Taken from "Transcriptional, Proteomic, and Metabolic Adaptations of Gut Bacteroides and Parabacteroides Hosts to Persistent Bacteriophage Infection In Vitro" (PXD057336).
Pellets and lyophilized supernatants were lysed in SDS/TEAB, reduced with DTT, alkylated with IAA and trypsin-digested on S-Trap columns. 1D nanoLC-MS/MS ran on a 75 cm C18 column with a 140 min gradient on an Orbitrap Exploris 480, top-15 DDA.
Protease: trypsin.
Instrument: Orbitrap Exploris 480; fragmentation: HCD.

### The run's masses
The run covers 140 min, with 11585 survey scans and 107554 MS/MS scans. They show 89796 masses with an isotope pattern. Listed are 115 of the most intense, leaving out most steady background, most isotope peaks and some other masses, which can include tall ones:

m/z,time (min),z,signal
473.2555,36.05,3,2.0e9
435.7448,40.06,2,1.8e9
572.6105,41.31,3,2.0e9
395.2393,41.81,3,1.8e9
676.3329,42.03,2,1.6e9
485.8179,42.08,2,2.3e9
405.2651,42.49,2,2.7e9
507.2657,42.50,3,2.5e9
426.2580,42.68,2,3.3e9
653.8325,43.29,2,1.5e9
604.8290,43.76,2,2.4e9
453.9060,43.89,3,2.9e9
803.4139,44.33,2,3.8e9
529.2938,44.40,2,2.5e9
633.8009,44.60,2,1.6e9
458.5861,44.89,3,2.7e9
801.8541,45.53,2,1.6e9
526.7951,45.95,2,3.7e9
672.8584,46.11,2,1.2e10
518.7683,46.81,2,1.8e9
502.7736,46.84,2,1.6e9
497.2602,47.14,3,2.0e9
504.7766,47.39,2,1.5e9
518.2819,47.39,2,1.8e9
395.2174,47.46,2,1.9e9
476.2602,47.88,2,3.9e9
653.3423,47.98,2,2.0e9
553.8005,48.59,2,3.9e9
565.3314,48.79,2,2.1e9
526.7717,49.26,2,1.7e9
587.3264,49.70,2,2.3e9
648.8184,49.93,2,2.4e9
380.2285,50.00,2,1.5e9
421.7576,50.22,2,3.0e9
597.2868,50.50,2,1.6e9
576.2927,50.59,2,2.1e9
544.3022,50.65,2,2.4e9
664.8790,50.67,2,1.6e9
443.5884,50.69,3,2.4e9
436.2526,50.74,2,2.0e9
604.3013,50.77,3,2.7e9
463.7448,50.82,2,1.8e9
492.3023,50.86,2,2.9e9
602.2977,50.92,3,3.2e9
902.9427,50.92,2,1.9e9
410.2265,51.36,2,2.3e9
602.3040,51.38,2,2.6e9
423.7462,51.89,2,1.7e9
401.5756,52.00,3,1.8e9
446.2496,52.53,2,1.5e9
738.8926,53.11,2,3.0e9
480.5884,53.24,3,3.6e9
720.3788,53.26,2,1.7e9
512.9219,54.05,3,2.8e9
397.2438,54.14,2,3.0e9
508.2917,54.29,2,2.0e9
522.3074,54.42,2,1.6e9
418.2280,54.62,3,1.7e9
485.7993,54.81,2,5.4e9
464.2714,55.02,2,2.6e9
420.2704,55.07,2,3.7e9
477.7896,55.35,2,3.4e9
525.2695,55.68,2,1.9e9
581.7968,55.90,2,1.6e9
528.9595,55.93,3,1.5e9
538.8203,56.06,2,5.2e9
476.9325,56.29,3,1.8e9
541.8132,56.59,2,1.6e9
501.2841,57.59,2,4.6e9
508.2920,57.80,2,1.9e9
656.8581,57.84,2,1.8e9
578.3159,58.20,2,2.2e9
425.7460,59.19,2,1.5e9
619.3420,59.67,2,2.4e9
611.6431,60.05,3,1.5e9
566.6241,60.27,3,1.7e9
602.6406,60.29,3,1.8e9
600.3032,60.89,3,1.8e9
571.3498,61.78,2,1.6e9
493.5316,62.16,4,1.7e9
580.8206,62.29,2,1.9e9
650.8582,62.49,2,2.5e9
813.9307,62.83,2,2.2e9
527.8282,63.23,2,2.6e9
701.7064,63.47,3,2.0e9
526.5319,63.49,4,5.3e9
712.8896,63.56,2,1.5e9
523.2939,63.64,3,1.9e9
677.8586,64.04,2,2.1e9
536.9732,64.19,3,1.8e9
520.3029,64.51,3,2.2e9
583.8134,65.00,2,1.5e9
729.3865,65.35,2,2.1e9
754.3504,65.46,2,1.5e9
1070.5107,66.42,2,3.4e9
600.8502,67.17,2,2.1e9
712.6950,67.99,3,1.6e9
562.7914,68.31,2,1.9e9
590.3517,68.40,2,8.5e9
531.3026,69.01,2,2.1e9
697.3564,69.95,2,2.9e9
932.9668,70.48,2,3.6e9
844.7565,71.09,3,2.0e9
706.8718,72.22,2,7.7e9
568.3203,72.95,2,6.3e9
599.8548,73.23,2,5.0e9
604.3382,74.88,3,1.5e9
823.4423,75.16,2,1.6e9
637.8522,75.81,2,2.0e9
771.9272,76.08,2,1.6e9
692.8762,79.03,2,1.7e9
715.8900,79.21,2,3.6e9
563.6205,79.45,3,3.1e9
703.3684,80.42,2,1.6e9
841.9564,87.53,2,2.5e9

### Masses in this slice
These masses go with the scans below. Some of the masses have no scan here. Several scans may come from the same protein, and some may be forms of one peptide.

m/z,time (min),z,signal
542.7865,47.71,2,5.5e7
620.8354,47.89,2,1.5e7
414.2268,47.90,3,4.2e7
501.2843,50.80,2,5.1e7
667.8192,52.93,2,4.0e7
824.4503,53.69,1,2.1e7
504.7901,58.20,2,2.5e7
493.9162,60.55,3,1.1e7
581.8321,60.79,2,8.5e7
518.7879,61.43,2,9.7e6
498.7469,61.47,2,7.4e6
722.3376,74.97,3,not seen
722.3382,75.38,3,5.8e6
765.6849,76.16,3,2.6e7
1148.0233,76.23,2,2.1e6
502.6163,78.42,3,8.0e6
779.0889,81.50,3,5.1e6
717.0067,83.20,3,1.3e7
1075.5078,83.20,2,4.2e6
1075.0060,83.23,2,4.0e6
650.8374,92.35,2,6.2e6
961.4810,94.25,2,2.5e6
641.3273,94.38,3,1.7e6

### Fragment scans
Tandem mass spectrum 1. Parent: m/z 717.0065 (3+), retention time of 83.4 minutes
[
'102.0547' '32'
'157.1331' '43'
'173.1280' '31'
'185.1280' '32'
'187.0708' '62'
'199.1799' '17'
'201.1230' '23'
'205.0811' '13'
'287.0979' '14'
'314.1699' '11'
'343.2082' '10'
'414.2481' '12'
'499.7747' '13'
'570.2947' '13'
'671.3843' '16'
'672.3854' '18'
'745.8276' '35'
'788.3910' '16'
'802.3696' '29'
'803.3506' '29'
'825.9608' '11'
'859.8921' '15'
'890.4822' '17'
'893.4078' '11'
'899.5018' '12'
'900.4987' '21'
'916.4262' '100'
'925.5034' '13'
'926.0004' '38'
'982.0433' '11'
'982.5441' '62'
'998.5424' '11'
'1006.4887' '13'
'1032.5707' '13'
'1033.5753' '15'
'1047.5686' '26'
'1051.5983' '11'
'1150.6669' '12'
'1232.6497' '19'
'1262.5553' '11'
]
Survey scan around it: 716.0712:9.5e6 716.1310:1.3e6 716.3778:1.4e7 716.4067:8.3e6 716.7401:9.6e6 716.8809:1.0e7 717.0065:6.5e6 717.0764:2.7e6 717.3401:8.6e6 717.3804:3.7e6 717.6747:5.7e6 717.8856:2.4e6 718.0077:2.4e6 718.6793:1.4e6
Possible identities:
1. ILNDAVHSDHC[+57.0215]PMLLDIEG (confidence 0.90)
Labelled peaks: imm. E at 102.0547, y2-H2O at 187.0708, a2 at 199.1799, y2 at 205.0811, internal PMLLD at 570.2947, b13²⁺ at 745.8276, b14²⁺ at 802.3696, b16²⁺ at 916.4262, b11 at 1262.5553

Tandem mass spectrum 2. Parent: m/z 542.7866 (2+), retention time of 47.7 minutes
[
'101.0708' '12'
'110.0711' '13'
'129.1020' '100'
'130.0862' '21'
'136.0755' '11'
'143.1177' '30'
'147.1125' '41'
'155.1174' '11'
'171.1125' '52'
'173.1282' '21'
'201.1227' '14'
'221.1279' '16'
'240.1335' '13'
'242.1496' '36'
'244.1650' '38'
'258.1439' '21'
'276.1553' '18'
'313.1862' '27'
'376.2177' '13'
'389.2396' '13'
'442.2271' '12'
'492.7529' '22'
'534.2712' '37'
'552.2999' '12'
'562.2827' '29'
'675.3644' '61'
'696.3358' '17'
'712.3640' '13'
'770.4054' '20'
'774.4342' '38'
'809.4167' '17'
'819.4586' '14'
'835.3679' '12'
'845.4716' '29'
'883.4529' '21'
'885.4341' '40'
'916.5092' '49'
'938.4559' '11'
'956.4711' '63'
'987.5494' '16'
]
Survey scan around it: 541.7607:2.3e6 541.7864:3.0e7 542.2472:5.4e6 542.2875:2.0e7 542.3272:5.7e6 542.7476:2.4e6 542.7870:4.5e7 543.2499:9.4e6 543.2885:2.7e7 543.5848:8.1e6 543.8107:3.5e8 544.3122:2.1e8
Possible identities:
1. KADFAYLEK (confidence 0.99)
Labelled peaks: y1-H2O at 129.1020, y1-NH3 at 130.0862, imm. Y at 136.0755, y1 at 147.1125, y2-H2O at 258.1439, y2 at 276.1553, y3 at 389.2396, parent-NH3²⁺ at 534.2712, y4 at 552.2999, b6 at 696.3358, y6 at 770.4054, b7 at 809.4167, y7 at 885.4341, b8 at 938.4559, y8 at 956.4711

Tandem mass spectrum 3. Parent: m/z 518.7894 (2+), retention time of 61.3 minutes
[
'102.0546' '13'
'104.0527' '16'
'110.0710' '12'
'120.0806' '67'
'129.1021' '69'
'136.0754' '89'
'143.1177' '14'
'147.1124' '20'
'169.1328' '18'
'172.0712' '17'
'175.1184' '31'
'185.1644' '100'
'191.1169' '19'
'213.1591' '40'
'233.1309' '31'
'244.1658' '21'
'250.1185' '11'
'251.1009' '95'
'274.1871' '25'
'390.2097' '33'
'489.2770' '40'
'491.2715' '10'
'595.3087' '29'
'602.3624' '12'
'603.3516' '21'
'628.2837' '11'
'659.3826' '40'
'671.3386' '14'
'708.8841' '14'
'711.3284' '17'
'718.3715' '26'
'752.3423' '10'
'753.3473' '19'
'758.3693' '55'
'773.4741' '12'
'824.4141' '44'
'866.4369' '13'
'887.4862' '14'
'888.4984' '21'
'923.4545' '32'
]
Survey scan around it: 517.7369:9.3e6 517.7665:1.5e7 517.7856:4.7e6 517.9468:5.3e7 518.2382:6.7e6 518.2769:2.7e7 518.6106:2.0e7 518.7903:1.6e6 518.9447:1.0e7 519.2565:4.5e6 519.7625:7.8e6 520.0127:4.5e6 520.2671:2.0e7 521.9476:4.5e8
Possible identities:
1. IVLTDFSNK (confidence 0.90)
Labelled peaks: imm. F at 120.0806, y1-H2O at 129.1021, y1 at 147.1124, a2 at 185.1644, b2 at 213.1591, y6 at 711.3284, y7 at 824.4141

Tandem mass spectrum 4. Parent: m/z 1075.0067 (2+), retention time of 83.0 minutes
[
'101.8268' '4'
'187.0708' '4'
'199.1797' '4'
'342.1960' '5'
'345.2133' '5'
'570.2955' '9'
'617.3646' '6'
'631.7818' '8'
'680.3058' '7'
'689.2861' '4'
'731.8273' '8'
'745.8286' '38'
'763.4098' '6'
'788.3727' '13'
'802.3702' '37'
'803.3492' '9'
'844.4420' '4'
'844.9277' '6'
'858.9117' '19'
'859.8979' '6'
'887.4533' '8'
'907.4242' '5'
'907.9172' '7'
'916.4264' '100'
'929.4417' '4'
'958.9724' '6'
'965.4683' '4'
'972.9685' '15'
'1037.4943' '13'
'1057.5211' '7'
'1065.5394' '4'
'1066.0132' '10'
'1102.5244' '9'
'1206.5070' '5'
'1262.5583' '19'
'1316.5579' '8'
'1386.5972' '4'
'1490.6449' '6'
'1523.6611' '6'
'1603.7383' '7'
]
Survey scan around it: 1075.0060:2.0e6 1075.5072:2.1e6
Same neutral mass as scan 1, at another charge and at about the same time. Shared peaks include that scan's b11, b13²⁺, b14²⁺ and b16²⁺.
Possible identities:
1. ILNDAVHSDHC[+57.0215]PMLLDIEG (confidence 0.99)
Labelled peaks: y2-H2O at 187.0708, a2 at 199.1797, internal PMLLD at 570.2955, b11²⁺ at 631.7818, b12²⁺ at 680.3058, b13²⁺ at 745.8286, b7 at 763.4098, b14²⁺ at 802.3702, b15²⁺ at 858.9117, y8 at 887.4533, b16-H2O²⁺ at 907.4242, b16-NH3²⁺ at 907.9172, b16²⁺ at 916.4264, b9 at 965.4683, b17²⁺ at 972.9685, b18²⁺ at 1037.4943, b10 at 1102.5244, b11 at 1262.5583, y12 at 1386.5972, b13 at 1490.6449, y13 at 1523.6611, b14 at 1603.7383

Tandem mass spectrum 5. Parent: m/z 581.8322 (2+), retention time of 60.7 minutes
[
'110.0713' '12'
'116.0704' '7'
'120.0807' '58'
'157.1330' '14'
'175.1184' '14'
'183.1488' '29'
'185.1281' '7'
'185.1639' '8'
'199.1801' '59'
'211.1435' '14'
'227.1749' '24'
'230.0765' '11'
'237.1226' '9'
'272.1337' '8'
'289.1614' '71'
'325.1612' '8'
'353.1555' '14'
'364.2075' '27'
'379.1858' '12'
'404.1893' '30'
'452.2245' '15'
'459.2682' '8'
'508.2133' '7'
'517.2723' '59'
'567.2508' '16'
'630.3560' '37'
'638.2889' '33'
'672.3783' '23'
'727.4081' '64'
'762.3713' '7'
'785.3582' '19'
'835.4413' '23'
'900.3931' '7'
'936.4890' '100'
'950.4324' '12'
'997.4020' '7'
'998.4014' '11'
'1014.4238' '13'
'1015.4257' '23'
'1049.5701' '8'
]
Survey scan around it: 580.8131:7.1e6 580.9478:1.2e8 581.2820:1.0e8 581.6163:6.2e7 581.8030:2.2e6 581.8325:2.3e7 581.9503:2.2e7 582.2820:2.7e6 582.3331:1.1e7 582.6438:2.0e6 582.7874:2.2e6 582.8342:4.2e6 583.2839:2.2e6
Possible identities:
1. IITYNVNGLR (confidence 0.99)
Labelled peaks: y1 at 175.1184, a2 at 199.1801, b2 at 227.1749, y4 at 459.2682, y6 at 672.3783, y7 at 835.4413, y8 at 936.4890, y9 at 1049.5701
Likely co-fragmented peptide: ASGHVDAFNDPLIDNR [z=3] - y2 at 289.1614, b4 at 353.1555, y3 at 404.1893, b5 at 452.2245, y4 at 517.2723, b6 at 567.2508, y5 at 630.3560, b7 at 638.2889, y6 at 727.4081, b8 at 785.3582, b10 at 1014.4238

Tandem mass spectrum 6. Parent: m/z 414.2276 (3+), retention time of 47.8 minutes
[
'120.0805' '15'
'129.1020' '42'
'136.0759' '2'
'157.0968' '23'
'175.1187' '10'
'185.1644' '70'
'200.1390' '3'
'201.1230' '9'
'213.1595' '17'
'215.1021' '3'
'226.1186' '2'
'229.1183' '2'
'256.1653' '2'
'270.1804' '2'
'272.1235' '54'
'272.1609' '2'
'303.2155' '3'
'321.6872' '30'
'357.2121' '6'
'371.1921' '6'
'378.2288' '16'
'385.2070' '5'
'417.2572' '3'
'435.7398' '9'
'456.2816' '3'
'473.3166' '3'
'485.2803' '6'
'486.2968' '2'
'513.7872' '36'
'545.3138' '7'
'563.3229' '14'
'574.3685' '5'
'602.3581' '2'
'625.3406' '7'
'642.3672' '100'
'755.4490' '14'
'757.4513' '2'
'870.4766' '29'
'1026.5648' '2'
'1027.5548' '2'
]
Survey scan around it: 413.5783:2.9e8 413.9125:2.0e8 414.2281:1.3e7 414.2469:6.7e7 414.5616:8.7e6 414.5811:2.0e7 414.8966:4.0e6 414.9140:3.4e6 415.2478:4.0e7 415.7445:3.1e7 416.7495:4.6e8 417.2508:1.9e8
Possible identities:
1. FQEYVTGLRK (confidence 0.90)
Labelled peaks: imm. F at 120.0805, y1-H2O at 129.1020, imm. Y at 136.0759, y3-NH3²⁺ at 200.1390, y2 at 303.2155, y4 at 473.3166, y5 at 574.3685
Likely co-fragmented peptide: IVGVDLPQNKR [z=3] - y1 at 175.1187, b2 at 213.1595, b3 at 270.1804, y3 at 417.2572, y4 at 545.3138, y5 at 642.3672, y6 at 755.4490, y7 at 870.4766, y9 at 1026.5648

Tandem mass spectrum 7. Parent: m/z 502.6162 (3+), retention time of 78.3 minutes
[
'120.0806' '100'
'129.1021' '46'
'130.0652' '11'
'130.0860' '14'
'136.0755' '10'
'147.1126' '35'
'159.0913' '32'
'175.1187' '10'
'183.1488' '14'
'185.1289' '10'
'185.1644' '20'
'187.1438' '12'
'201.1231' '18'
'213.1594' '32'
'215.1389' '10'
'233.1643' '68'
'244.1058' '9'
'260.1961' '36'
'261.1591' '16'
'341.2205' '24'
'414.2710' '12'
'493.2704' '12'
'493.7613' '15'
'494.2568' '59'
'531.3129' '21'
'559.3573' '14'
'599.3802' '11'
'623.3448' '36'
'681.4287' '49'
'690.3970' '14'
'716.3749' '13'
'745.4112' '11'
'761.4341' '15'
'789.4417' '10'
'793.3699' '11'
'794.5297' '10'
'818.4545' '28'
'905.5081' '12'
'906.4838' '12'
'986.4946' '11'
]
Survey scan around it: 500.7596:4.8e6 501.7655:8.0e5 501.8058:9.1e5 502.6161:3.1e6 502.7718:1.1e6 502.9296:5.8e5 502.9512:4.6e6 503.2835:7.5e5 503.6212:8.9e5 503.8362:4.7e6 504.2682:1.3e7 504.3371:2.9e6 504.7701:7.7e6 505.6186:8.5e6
Possible identities:
1. LFPDKNFIGVDIK (confidence 0.90)
Labelled peaks: imm. F at 120.0806, y1-H2O at 129.1021, y1-NH3 at 130.0860, y1 at 147.1126, a2 at 233.1643, y2 at 260.1961, b2 at 261.1591, y5 at 531.3129, y11²⁺ at 623.3448, y8 at 905.5081

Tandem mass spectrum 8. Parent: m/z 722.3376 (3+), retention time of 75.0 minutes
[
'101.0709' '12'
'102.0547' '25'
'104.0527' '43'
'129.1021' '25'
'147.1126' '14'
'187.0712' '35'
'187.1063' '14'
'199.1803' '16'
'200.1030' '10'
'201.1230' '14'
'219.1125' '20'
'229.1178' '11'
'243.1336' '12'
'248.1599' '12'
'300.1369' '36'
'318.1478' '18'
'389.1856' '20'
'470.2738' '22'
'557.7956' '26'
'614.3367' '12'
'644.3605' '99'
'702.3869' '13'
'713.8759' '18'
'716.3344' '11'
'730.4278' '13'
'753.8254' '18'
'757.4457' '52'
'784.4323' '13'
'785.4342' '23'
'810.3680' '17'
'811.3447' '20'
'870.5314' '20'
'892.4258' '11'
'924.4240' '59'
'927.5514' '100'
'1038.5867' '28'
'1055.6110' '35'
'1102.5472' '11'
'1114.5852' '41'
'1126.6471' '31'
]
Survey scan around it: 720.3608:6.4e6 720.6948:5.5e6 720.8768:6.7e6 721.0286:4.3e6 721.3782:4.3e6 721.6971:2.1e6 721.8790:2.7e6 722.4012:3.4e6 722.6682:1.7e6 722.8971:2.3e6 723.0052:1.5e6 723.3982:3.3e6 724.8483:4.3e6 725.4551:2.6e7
Compared with scan 4, the neutral mass is about 15.99 Da heavier. Recurring here: scan 4's b10. Moved by the same mass, divided by the ion's charge: scan 4's b13²⁺ to 753.8254, b14²⁺ to 810.3680, b16²⁺ to 924.4240.
Possible identities:
1. ILNDAVHSDHC[+57.0215]PM[+15.9949]LLDIEG (confidence 0.60)
Labelled peaks: imm. E at 102.0547, imm. M at 104.0527, y2-H2O at 187.0712, a2 at 199.1803, parent-H2O³⁺ at 716.3344, b13²⁺ at 753.8254, b14²⁺ at 810.3680, b16²⁺ at 924.4240, b10 at 1102.5472
Likely co-fragmented peptide: VSMAQGLLPAEVTK [z=2] - y1 at 147.1126, b2 at 187.1063, y2 at 248.1599, b3 at 318.1478, b4 at 389.1856, y6 at 644.3605, y7 at 757.4457, y8 at 870.5314, y9 at 927.5514, y10 at 1055.6110, y11 at 1126.6471

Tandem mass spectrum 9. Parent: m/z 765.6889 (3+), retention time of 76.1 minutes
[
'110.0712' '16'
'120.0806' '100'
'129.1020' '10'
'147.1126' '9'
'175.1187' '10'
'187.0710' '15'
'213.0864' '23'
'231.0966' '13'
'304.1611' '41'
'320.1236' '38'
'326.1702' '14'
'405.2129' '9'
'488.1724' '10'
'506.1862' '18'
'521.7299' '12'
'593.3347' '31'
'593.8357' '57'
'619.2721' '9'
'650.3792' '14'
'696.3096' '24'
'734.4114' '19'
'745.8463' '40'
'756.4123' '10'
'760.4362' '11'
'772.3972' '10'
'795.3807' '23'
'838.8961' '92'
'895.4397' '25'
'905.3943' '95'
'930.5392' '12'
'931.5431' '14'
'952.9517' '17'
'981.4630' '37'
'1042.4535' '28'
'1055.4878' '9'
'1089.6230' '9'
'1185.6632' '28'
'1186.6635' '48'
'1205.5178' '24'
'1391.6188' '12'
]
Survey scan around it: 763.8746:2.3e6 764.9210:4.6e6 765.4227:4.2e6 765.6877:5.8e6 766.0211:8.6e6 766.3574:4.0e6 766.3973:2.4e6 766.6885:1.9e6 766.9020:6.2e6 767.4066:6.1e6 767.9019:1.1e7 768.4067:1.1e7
Possible identities:
1. ADFGDISVVSVYHPSGTSGDER (confidence 0.75)
2. ADFGDLSVVSVYHPSGTSGDER (confidence 0.25)
Labelled peaks (first sequence): imm. H at 110.0712, imm. F at 120.0806, y1 at 175.1187, b2 at 187.0710, y2 at 304.1611, internal DFG at 320.1236, b5-H2O at 488.1724, b5 at 506.1862, y10²⁺ at 521.7299, b6 at 619.2721, y13²⁺ at 696.3096, y14²⁺ at 745.8463, y15²⁺ at 795.3807, y16²⁺ at 838.8961, y17²⁺ at 895.4397, y9 at 905.3943, y18²⁺ at 952.9517, y19²⁺ at 981.4630, y10 at 1042.4535, y11 at 1205.5178, y13 at 1391.6188

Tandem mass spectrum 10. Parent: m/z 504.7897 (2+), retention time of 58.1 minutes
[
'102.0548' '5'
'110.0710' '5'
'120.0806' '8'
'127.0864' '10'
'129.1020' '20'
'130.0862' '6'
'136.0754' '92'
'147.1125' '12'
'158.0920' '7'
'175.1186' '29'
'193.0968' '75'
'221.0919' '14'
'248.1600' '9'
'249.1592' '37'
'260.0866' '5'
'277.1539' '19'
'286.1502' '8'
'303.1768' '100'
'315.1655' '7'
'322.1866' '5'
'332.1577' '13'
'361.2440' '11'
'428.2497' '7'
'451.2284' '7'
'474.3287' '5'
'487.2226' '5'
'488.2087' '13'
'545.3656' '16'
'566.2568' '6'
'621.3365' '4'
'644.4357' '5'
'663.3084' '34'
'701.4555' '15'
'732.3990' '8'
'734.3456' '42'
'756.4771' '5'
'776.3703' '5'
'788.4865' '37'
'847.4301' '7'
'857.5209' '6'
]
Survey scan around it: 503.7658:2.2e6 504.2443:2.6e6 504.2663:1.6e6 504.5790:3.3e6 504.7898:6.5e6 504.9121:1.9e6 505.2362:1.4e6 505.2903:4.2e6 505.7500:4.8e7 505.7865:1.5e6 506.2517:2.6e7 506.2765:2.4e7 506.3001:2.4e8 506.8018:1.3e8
Possible identities:
1. GYSGVAILTK (confidence 0.99)
Labelled peaks: y1-H2O at 129.1020, y1-NH3 at 130.0862, imm. Y at 136.0754, y1 at 147.1125, a2 at 193.0968, b2 at 221.0919, y2 at 248.1600, internal SGVA at 315.1655, y3 at 361.2440, y4 at 474.3287, y5 at 545.3656, y6 at 644.4357, y7 at 701.4555, y8 at 788.4865
Likely co-fragmented peptide: YLAPDEFR [z=2] - y1 at 175.1186, b2 at 277.1539, y2 at 322.1866, y3 at 451.2284, y4 at 566.2568, y5 at 663.3084, y6 at 734.3456, y7 at 847.4301

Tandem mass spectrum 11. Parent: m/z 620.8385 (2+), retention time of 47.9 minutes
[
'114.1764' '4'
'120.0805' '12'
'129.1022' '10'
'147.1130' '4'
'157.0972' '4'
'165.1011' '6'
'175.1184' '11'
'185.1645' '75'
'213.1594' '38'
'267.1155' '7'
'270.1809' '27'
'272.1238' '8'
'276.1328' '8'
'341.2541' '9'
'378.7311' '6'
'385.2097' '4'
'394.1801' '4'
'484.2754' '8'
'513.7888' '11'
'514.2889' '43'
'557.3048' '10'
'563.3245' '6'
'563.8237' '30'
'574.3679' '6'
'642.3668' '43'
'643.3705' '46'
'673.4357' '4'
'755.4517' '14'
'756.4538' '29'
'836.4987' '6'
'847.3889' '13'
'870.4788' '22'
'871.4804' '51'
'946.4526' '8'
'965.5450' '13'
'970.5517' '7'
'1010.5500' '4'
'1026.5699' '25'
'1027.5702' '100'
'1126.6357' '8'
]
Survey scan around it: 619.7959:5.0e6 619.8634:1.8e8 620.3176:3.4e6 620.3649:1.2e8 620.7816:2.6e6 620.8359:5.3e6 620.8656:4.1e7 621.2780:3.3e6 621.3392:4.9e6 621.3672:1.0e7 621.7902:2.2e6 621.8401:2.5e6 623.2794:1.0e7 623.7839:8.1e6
Possible identities:
1. FQEYVTGLRK (confidence 0.90)
Labelled peaks: imm. F at 120.0805, y1-H2O at 129.1022, y1 at 147.1130, b2 at 276.1328, y5 at 574.3679, y6 at 673.4357, y7 at 836.4987, y8 at 965.5450
Likely co-fragmented peptide: IVGVDLPQNKR [z=2] - y1 at 175.1184, b2 at 213.1594, b3 at 270.1809, b5 at 484.2754, y5 at 642.3668, y6 at 755.4517, y7 at 870.4788, y9 at 1026.5699

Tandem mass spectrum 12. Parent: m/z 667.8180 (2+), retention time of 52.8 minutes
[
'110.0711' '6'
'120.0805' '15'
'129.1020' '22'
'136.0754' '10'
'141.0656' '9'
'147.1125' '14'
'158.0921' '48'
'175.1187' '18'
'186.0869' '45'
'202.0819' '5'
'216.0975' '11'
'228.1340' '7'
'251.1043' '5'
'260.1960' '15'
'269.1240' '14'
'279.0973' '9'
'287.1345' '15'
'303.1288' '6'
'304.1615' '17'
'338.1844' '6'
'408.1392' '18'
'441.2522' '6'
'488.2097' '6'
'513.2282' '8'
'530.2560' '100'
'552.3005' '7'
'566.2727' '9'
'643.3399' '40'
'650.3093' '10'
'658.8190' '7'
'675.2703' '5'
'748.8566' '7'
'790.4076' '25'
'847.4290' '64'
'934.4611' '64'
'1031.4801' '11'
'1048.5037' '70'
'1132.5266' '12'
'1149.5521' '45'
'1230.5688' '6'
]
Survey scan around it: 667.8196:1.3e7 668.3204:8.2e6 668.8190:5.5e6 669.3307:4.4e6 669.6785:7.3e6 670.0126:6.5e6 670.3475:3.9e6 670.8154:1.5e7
Possible identities:
1. NATNSGFLPEER (confidence 0.99)
Labelled peaks: imm. F at 120.0805, a2 at 158.0921, y1 at 175.1187, b2 at 186.0869, internal NS at 202.0819, internal TN at 216.0975, b3-H2O at 269.1240, b3 at 287.1345, internal TNS at 303.1288, y2 at 304.1615, b5 at 488.2097, y4-NH3 at 513.2282, y4 at 530.2560, y10-H2O²⁺ at 566.2727, y5 at 643.3399, parent-H2O²⁺ at 658.8190, b7-NH3 at 675.2703, y6 at 790.4076, y7 at 847.4290, y8 at 934.4611, b10 at 1031.4801, y9 at 1048.5037, y10-NH3 at 1132.5266, y10 at 1149.5521

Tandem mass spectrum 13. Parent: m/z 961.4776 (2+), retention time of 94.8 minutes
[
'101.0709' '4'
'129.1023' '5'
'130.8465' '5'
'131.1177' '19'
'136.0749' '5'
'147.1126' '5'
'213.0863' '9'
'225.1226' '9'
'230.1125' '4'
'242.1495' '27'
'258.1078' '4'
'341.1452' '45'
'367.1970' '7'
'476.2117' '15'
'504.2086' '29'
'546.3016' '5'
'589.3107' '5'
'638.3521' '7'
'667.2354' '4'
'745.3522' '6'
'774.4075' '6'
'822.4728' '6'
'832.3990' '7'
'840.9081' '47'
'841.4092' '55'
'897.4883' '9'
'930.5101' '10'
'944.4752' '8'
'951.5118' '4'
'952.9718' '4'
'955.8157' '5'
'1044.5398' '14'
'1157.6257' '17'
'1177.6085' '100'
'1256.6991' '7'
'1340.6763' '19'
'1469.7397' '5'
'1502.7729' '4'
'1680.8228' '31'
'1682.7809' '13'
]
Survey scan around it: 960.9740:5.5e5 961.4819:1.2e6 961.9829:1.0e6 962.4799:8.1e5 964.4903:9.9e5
Possible identities:
1. LQPDQYPEEALSALGYK (confidence 0.99)
Labelled peaks: imm. Q at 101.0709, y1-H2O at 129.1023, imm. Y at 136.0749, y1 at 147.1126, internal PD at 213.0863, b2-NH3 at 225.1226, b2 at 242.1495, internal QPD at 341.1452, y3 at 367.1970, internal PDQY at 504.2086, y11²⁺ at 589.3107, y6 at 638.3521, b6 at 745.3522, y8 at 822.4728, y15-NH3²⁺ at 832.3990, y15²⁺ at 840.9081, y15²⁺ isotope at 841.4092, y9 at 951.5118, parent-NH3²⁺ at 952.9718, y11 at 1177.6085, y12 at 1340.6763, y15 at 1680.8228

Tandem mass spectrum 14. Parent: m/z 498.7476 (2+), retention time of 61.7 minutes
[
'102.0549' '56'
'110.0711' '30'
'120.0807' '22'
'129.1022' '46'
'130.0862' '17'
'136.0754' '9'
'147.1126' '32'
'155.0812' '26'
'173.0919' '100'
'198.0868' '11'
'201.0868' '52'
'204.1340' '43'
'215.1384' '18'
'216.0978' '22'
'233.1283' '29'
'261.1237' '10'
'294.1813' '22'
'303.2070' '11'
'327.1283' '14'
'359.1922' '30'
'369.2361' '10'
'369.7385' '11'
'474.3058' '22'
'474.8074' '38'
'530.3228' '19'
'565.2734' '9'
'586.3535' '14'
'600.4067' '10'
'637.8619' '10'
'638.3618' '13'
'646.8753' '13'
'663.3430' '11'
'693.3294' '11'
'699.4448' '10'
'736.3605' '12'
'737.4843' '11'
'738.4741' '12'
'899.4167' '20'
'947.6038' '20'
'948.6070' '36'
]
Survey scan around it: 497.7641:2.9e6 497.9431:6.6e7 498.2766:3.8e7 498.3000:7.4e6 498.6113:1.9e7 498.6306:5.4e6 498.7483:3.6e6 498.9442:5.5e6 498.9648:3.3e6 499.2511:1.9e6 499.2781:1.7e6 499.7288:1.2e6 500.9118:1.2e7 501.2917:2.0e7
Possible identities: not identified

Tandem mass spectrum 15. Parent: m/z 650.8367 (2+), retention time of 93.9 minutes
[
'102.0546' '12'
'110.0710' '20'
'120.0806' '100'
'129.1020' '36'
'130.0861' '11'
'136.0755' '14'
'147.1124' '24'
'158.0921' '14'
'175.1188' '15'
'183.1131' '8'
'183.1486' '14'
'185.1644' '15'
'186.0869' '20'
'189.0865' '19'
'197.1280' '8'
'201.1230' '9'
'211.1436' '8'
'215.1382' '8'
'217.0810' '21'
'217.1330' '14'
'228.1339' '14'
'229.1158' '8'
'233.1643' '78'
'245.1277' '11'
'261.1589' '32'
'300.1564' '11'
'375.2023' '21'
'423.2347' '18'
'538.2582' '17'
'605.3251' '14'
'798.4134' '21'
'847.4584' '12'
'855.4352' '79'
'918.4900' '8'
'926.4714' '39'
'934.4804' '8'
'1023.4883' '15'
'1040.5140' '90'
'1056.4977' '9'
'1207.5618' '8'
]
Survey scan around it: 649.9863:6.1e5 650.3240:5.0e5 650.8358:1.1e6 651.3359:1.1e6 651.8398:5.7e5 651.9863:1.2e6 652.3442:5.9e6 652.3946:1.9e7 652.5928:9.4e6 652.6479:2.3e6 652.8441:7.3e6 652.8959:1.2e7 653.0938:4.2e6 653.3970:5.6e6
Possible identities:
1. FLNAGFIDTFR (confidence 0.99)
Labelled peaks: imm. F at 120.0806, y1-NH3 at 158.0921, y1 at 175.1188, internal NA at 186.0869, internal DT-CO at 189.0865, internal ID-CO at 201.1230, internal DT at 217.0810, internal LN at 228.1339, internal ID at 229.1158, a2 at 233.1643, b2 at 261.1589, b3 at 375.2023, y3 at 423.2347, y4 at 538.2582, y6 at 798.4134, y7 at 855.4352, y8 at 926.4714, y9-NH3 at 1023.4883, y9 at 1040.5140

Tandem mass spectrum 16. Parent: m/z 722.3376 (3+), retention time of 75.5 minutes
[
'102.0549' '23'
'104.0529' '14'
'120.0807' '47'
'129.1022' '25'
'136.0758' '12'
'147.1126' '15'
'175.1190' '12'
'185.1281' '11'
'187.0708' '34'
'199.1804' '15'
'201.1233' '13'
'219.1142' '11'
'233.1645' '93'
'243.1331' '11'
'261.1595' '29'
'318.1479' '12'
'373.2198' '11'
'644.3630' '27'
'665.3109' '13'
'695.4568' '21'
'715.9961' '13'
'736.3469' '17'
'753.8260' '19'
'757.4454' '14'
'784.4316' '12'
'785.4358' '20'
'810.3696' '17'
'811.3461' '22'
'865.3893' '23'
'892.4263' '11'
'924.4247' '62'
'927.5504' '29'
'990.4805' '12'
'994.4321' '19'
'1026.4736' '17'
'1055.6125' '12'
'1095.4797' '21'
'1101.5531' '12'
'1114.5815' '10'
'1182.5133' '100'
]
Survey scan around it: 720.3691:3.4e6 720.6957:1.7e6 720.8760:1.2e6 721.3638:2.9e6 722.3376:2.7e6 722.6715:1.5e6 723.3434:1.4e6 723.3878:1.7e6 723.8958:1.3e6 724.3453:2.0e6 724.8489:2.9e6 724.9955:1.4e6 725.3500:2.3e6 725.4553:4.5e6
Relative to scan 4, this peptide measures about 15.99 Da heavier. Moved by the same mass, divided by the ion's charge: scan 4's b13²⁺ to 753.8260, b14²⁺ to 810.3696, b16²⁺ to 924.4247.
Possible identities:
1. ILNDAVHSDHC[+57.0215]PM[+15.9949]LLDIEG (confidence 0.60)
Labelled peaks: imm. E at 102.0549, imm. M at 104.0529, y2-H2O at 187.0708, a2 at 199.1804, b13²⁺ at 753.8260, b14²⁺ at 810.3696, b16²⁺ at 924.4247, y18²⁺ at 1026.4736, y10-H2O at 1182.5133

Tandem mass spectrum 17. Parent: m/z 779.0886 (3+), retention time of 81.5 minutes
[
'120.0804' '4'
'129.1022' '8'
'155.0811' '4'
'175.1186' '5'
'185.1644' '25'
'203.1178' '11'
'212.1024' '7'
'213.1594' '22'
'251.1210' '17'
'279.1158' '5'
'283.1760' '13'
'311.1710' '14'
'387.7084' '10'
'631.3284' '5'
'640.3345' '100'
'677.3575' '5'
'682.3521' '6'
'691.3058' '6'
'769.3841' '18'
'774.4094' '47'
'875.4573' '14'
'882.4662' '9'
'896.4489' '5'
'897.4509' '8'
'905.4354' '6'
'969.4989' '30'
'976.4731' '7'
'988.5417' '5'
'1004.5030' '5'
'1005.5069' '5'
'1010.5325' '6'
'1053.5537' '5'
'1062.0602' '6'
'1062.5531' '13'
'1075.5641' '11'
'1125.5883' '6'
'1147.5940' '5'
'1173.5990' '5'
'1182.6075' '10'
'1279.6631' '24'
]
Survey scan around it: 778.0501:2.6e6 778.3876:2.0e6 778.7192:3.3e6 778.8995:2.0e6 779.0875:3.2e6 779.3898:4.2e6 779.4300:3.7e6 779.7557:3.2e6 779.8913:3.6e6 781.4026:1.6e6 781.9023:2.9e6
Possible identities:
1. IVLTDFSNKEISLTPTQVSSR (confidence 0.90)
Labelled peaks: imm. F at 120.0804, y1 at 175.1186, a2 at 185.1644, b2 at 213.1594, y7²⁺ at 387.7084, y6 at 677.3575, y7 at 774.4094, y8 at 875.4573, y9 at 988.5417, y18²⁺ at 1005.5069, y19²⁺ at 1062.0602, y19²⁺ isotope at 1062.5531, y10 at 1075.5641, b10 at 1147.5940
Likely co-fragmented peptide: FMPGGVSLSTSAFTR [z=2] - b2 at 279.1158, y6 at 682.3521, y7 at 769.3841, y8 at 882.4662, y9 at 969.4989, y11 at 1125.5883, y12 at 1182.6075, y13 at 1279.6631

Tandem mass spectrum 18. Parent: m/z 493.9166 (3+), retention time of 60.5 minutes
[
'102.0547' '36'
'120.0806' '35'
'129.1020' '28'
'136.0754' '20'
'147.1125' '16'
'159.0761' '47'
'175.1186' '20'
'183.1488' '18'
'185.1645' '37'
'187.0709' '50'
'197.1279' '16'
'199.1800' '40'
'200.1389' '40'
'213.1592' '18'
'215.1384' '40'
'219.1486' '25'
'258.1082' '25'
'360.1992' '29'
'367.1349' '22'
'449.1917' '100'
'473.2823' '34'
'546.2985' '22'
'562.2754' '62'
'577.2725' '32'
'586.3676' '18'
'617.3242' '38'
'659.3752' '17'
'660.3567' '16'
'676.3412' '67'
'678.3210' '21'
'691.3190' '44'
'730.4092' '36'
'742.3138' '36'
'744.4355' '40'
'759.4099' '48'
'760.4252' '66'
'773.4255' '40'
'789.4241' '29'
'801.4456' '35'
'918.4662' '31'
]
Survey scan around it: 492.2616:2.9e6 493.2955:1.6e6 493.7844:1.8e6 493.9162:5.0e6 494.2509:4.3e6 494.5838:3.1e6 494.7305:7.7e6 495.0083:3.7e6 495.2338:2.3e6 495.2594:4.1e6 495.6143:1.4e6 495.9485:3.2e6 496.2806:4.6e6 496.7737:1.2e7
Possible identities:
1. NDHPIVLELGC[+57.0215]GR (confidence 0.99)
Labelled peaks: imm. E at 102.0547, y1 at 175.1186, b3 at 367.1349, y4 at 449.1917, y5 at 562.2754, b5 at 577.2725, y11-NH3²⁺ at 617.3242, b6 at 676.3412, y6 at 691.3190, b7 at 789.4241, b8 at 918.4662
Likely co-fragmented peptide: ELGTLLGQR [z=2] - y3 at 360.1992, y4 at 473.2823, y5 at 586.3676, y7 at 744.4355

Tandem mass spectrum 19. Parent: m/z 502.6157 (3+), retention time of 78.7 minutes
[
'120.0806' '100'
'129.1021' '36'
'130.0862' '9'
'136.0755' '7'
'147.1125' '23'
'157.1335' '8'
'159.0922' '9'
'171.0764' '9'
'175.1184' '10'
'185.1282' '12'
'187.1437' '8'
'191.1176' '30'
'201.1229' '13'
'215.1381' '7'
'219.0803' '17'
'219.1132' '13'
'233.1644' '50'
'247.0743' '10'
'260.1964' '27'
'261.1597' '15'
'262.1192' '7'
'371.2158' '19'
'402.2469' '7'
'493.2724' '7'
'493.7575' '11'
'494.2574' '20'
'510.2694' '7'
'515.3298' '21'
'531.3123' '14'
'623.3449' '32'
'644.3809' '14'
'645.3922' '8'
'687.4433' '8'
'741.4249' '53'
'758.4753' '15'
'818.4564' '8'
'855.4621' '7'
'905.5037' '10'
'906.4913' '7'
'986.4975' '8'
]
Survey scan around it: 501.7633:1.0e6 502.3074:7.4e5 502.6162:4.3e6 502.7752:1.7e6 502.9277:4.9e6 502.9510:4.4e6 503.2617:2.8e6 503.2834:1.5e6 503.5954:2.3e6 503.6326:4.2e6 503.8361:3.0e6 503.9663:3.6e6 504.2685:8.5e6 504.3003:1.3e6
The same precursor as scan 7 and at about the same time. Shared peaks include scan 7's b2, y1, y2, y5, y8 and y11²⁺.
Possible identities:
1. LFPDKNFIGVDIK (confidence 0.90)
Labelled peaks: imm. F at 120.0806, y1-H2O at 129.1021, y1-NH3 at 130.0862, y1 at 147.1125, a2 at 233.1644, y2 at 260.1964, b2 at 261.1597, internal NF at 262.1192, y5 at 531.3123, y11²⁺ at 623.3449, y8 at 905.5037

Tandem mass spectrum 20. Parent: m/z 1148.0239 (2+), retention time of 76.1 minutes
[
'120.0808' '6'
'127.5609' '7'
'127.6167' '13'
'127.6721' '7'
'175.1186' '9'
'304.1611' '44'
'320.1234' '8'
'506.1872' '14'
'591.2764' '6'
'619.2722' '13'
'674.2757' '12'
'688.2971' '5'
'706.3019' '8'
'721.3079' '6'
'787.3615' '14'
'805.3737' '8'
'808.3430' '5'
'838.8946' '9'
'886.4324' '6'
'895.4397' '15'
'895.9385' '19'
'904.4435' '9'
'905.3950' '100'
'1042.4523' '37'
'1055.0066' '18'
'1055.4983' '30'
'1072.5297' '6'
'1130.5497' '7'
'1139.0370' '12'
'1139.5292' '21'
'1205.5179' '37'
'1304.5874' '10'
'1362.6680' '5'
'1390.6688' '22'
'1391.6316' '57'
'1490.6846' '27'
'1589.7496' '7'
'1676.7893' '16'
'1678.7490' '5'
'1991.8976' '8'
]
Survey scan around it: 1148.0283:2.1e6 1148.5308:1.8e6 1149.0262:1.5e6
Possible identities:
1. ADFGDISVVSVYHPSGTSGDER (confidence 0.75)
2. ADFGDLSVVSVYHPSGTSGDER (confidence 0.25)
Labelled peaks (first sequence): imm. F at 120.0808, y1 at 175.1186, y2 at 304.1611, internal DFG at 320.1234, b5 at 506.1872, a6 at 591.2764, b6 at 619.2722, b7-H2O at 688.2971, b7 at 706.3019, y7 at 721.3079, b8-H2O at 787.3615, b8 at 805.3737, y8 at 808.3430, y16²⁺ at 838.8946, b9-H2O at 886.4324, y17²⁺ at 895.4397, y17²⁺ isotope at 895.9385, b9 at 904.4435, y9 at 905.3950, y10 at 1042.4523, y20²⁺ at 1055.0066, b11-H2O at 1072.5297, y11 at 1205.5179, y12 at 1304.5874, a13 at 1362.6680, b13 at 1390.6688, y13 at 1391.6316, y14 at 1490.6846, y15 at 1589.7496, y16 at 1676.7893, b20 at 1991.8976

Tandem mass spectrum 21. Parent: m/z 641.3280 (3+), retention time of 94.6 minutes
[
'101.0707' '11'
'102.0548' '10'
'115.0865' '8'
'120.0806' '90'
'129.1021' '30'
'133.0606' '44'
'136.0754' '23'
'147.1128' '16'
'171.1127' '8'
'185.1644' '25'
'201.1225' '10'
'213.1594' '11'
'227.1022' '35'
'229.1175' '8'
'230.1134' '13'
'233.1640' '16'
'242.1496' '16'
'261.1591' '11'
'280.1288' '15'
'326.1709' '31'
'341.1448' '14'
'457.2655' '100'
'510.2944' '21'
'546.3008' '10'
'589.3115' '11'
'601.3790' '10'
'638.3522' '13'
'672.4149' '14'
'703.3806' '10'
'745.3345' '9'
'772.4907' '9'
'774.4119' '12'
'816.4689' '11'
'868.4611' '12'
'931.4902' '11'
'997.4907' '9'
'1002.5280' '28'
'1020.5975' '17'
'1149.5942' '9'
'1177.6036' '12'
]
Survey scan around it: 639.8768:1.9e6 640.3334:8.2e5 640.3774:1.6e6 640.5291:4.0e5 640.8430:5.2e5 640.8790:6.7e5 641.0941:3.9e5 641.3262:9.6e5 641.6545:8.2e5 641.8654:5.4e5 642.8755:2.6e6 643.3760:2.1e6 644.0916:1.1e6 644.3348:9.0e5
The same neutral mass as scan 13, at another charge and at about the same time. The peaks in common include that scan's b2, y1, y6, y11 and y11²⁺.
Possible identities:
1. LQPDQYPEEALSALGYK (confidence 0.90)
Labelled peaks: imm. Q at 101.0707, imm. E at 102.0548, y1-H2O at 129.1021, imm. Y at 136.0754, y1 at 147.1128, b2 at 242.1496, y11²⁺ at 589.3115, y6 at 638.3522, y11 at 1177.6036

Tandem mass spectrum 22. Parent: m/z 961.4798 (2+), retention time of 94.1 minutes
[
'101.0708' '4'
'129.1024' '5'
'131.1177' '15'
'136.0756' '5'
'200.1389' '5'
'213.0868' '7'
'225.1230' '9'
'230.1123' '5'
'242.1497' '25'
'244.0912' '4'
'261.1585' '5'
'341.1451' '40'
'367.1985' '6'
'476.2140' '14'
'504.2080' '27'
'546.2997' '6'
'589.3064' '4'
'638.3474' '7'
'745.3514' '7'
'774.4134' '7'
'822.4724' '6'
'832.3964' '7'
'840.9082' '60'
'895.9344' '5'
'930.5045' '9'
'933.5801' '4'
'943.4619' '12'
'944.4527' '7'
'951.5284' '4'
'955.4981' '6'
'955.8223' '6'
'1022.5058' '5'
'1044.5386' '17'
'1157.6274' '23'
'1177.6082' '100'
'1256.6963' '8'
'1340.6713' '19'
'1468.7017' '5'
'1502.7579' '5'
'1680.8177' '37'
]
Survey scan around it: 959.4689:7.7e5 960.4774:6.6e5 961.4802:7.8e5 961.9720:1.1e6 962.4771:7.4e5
Same precursor as scan 13. Recurring here: scan 13's y3, y6, y8, y11, y11²⁺, y12, y15 and y15²⁺.
Possible identities:
1. LQPDQYPEEALSALGYK (confidence 0.90)
Labelled peaks: imm. Q at 101.0708, y1-H2O at 129.1024, imm. Y at 136.0756, internal PD at 213.0868, b2-NH3 at 225.1230, b2 at 242.1497, internal DQ at 244.0912, internal QPD at 341.1451, y3 at 367.1985, internal PDQY at 504.2080, y11²⁺ at 589.3064, y6 at 638.3474, b6 at 745.3514, y8 at 822.4724, y15-NH3²⁺ at 832.3964, y15²⁺ at 840.9082, y16-H2O²⁺ at 895.9344, y11 at 1177.6082, y12 at 1340.6713, y15 at 1680.8177

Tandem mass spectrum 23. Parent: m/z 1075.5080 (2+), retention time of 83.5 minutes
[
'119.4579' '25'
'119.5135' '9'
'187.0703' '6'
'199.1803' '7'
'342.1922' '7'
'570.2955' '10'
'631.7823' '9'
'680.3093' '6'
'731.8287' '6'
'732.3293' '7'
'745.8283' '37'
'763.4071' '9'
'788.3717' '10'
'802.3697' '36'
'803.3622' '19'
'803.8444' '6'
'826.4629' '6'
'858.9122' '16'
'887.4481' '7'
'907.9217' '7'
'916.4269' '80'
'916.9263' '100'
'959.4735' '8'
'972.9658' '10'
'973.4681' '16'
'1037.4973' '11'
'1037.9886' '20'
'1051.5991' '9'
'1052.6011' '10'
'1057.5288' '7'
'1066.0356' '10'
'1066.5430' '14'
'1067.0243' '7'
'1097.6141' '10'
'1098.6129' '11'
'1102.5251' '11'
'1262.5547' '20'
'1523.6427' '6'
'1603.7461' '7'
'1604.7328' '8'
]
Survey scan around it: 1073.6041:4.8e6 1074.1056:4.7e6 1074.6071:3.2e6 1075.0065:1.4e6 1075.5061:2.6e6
Possible identities:
1. ILNDAVHSDHC[+57.0215]PMLLDIEG with an M+1 precursor (confidence 0.99)
Labelled peaks: y2-H2O at 187.0703, a2 at 199.1803, internal PMLLD at 570.2955, b11²⁺ at 631.7823, b12²⁺ at 680.3093, b13²⁺ at 745.8283, b7 at 763.4071, b14²⁺ at 802.3697, b15²⁺ at 858.9122, y8 at 887.4481, b16-NH3²⁺ at 907.9217, b16²⁺ at 916.4269, b16²⁺ isotope at 916.9263, b17²⁺ at 972.9658, b17²⁺ isotope at 973.4681, b18²⁺ at 1037.4973, b10 at 1102.5251, b11 at 1262.5547, b14 at 1603.7461, y14-H2O at 1604.7328

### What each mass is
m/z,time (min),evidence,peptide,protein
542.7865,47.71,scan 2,KADFAYLEK,Uncharacterized protein (A0A6N2X4U5)
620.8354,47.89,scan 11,FQEYVTGLRK,exoA
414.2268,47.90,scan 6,FQEYVTGLRK,exoA
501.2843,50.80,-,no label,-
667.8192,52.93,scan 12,NATNSGFLPEER,exoA
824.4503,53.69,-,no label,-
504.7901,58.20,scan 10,GYSGVAILTK,exoA
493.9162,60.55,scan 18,NDHPIVLELGC[+57.0215]GR,trmB
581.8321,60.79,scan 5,IITYNVNGLR,exoA
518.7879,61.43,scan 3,IVLTDFSNK,Uncharacterized protein (A0A6N2X4U5)
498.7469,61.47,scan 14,no label,-
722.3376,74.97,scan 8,ILNDAVHSDHC[+57.0215]PM[+15.9949]LLDIEG (uncertain),"exoA, if the peptide is right"
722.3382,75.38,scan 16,ILNDAVHSDHC[+57.0215]PM[+15.9949]LLDIEG (uncertain),"exoA, if the peptide is right"
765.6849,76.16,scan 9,ADFGDISVVSVYHPSGTSGDER (I or L uncertain),exoA
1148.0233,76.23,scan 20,ADFGDISVVSVYHPSGTSGDER (I or L uncertain),exoA
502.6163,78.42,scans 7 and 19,LFPDKNFIGVDIK,trmB
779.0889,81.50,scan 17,IVLTDFSNKEISLTPTQVSSR,Uncharacterized protein (A0A6N2X4U5)
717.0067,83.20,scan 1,ILNDAVHSDHC[+57.0215]PMLLDIEG,exoA
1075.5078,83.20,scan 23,ILNDAVHSDHC[+57.0215]PMLLDIEG with an M+1 precursor,exoA
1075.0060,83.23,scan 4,ILNDAVHSDHC[+57.0215]PMLLDIEG,exoA
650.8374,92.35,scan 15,FLNAGFIDTFR,exoA
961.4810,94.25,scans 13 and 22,LQPDQYPEEALSALGYK,exoA
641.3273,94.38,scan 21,LQPDQYPEEALSALGYK,exoA

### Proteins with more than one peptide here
- Scans 1, 4, 5, 6, 9, 10, 11, 12, 13, 15, 20, 21, 22 and 23: 8 peptides of Exodeoxyribonuclease (exoA, A0A6N2S8P7, Bacteroides intestinalis). These scans cover residues 3-12, 38-54, 64-73, 97-118, 129-138, 164-175, 181-191 and 236-254 of its 254 residues. Scans 8 and 16 may belong here too.
- Scans 2, 3 and 17: 3 peptides of Uncharacterized protein (BILFYP9_04168, A0A6N2X4U5, Bacteroides intestinalis). These scans cover residues 125-133 and 162-182 of its 198 residues.
- Scans 7, 18 and 19: 2 peptides of tRNA (guanine-N(7)-)-methyltransferase (trmB, A0A4Q5HC26, Bacteroides intestinalis). These scans cover residues 44-56 and 66-78 of its 252 residues.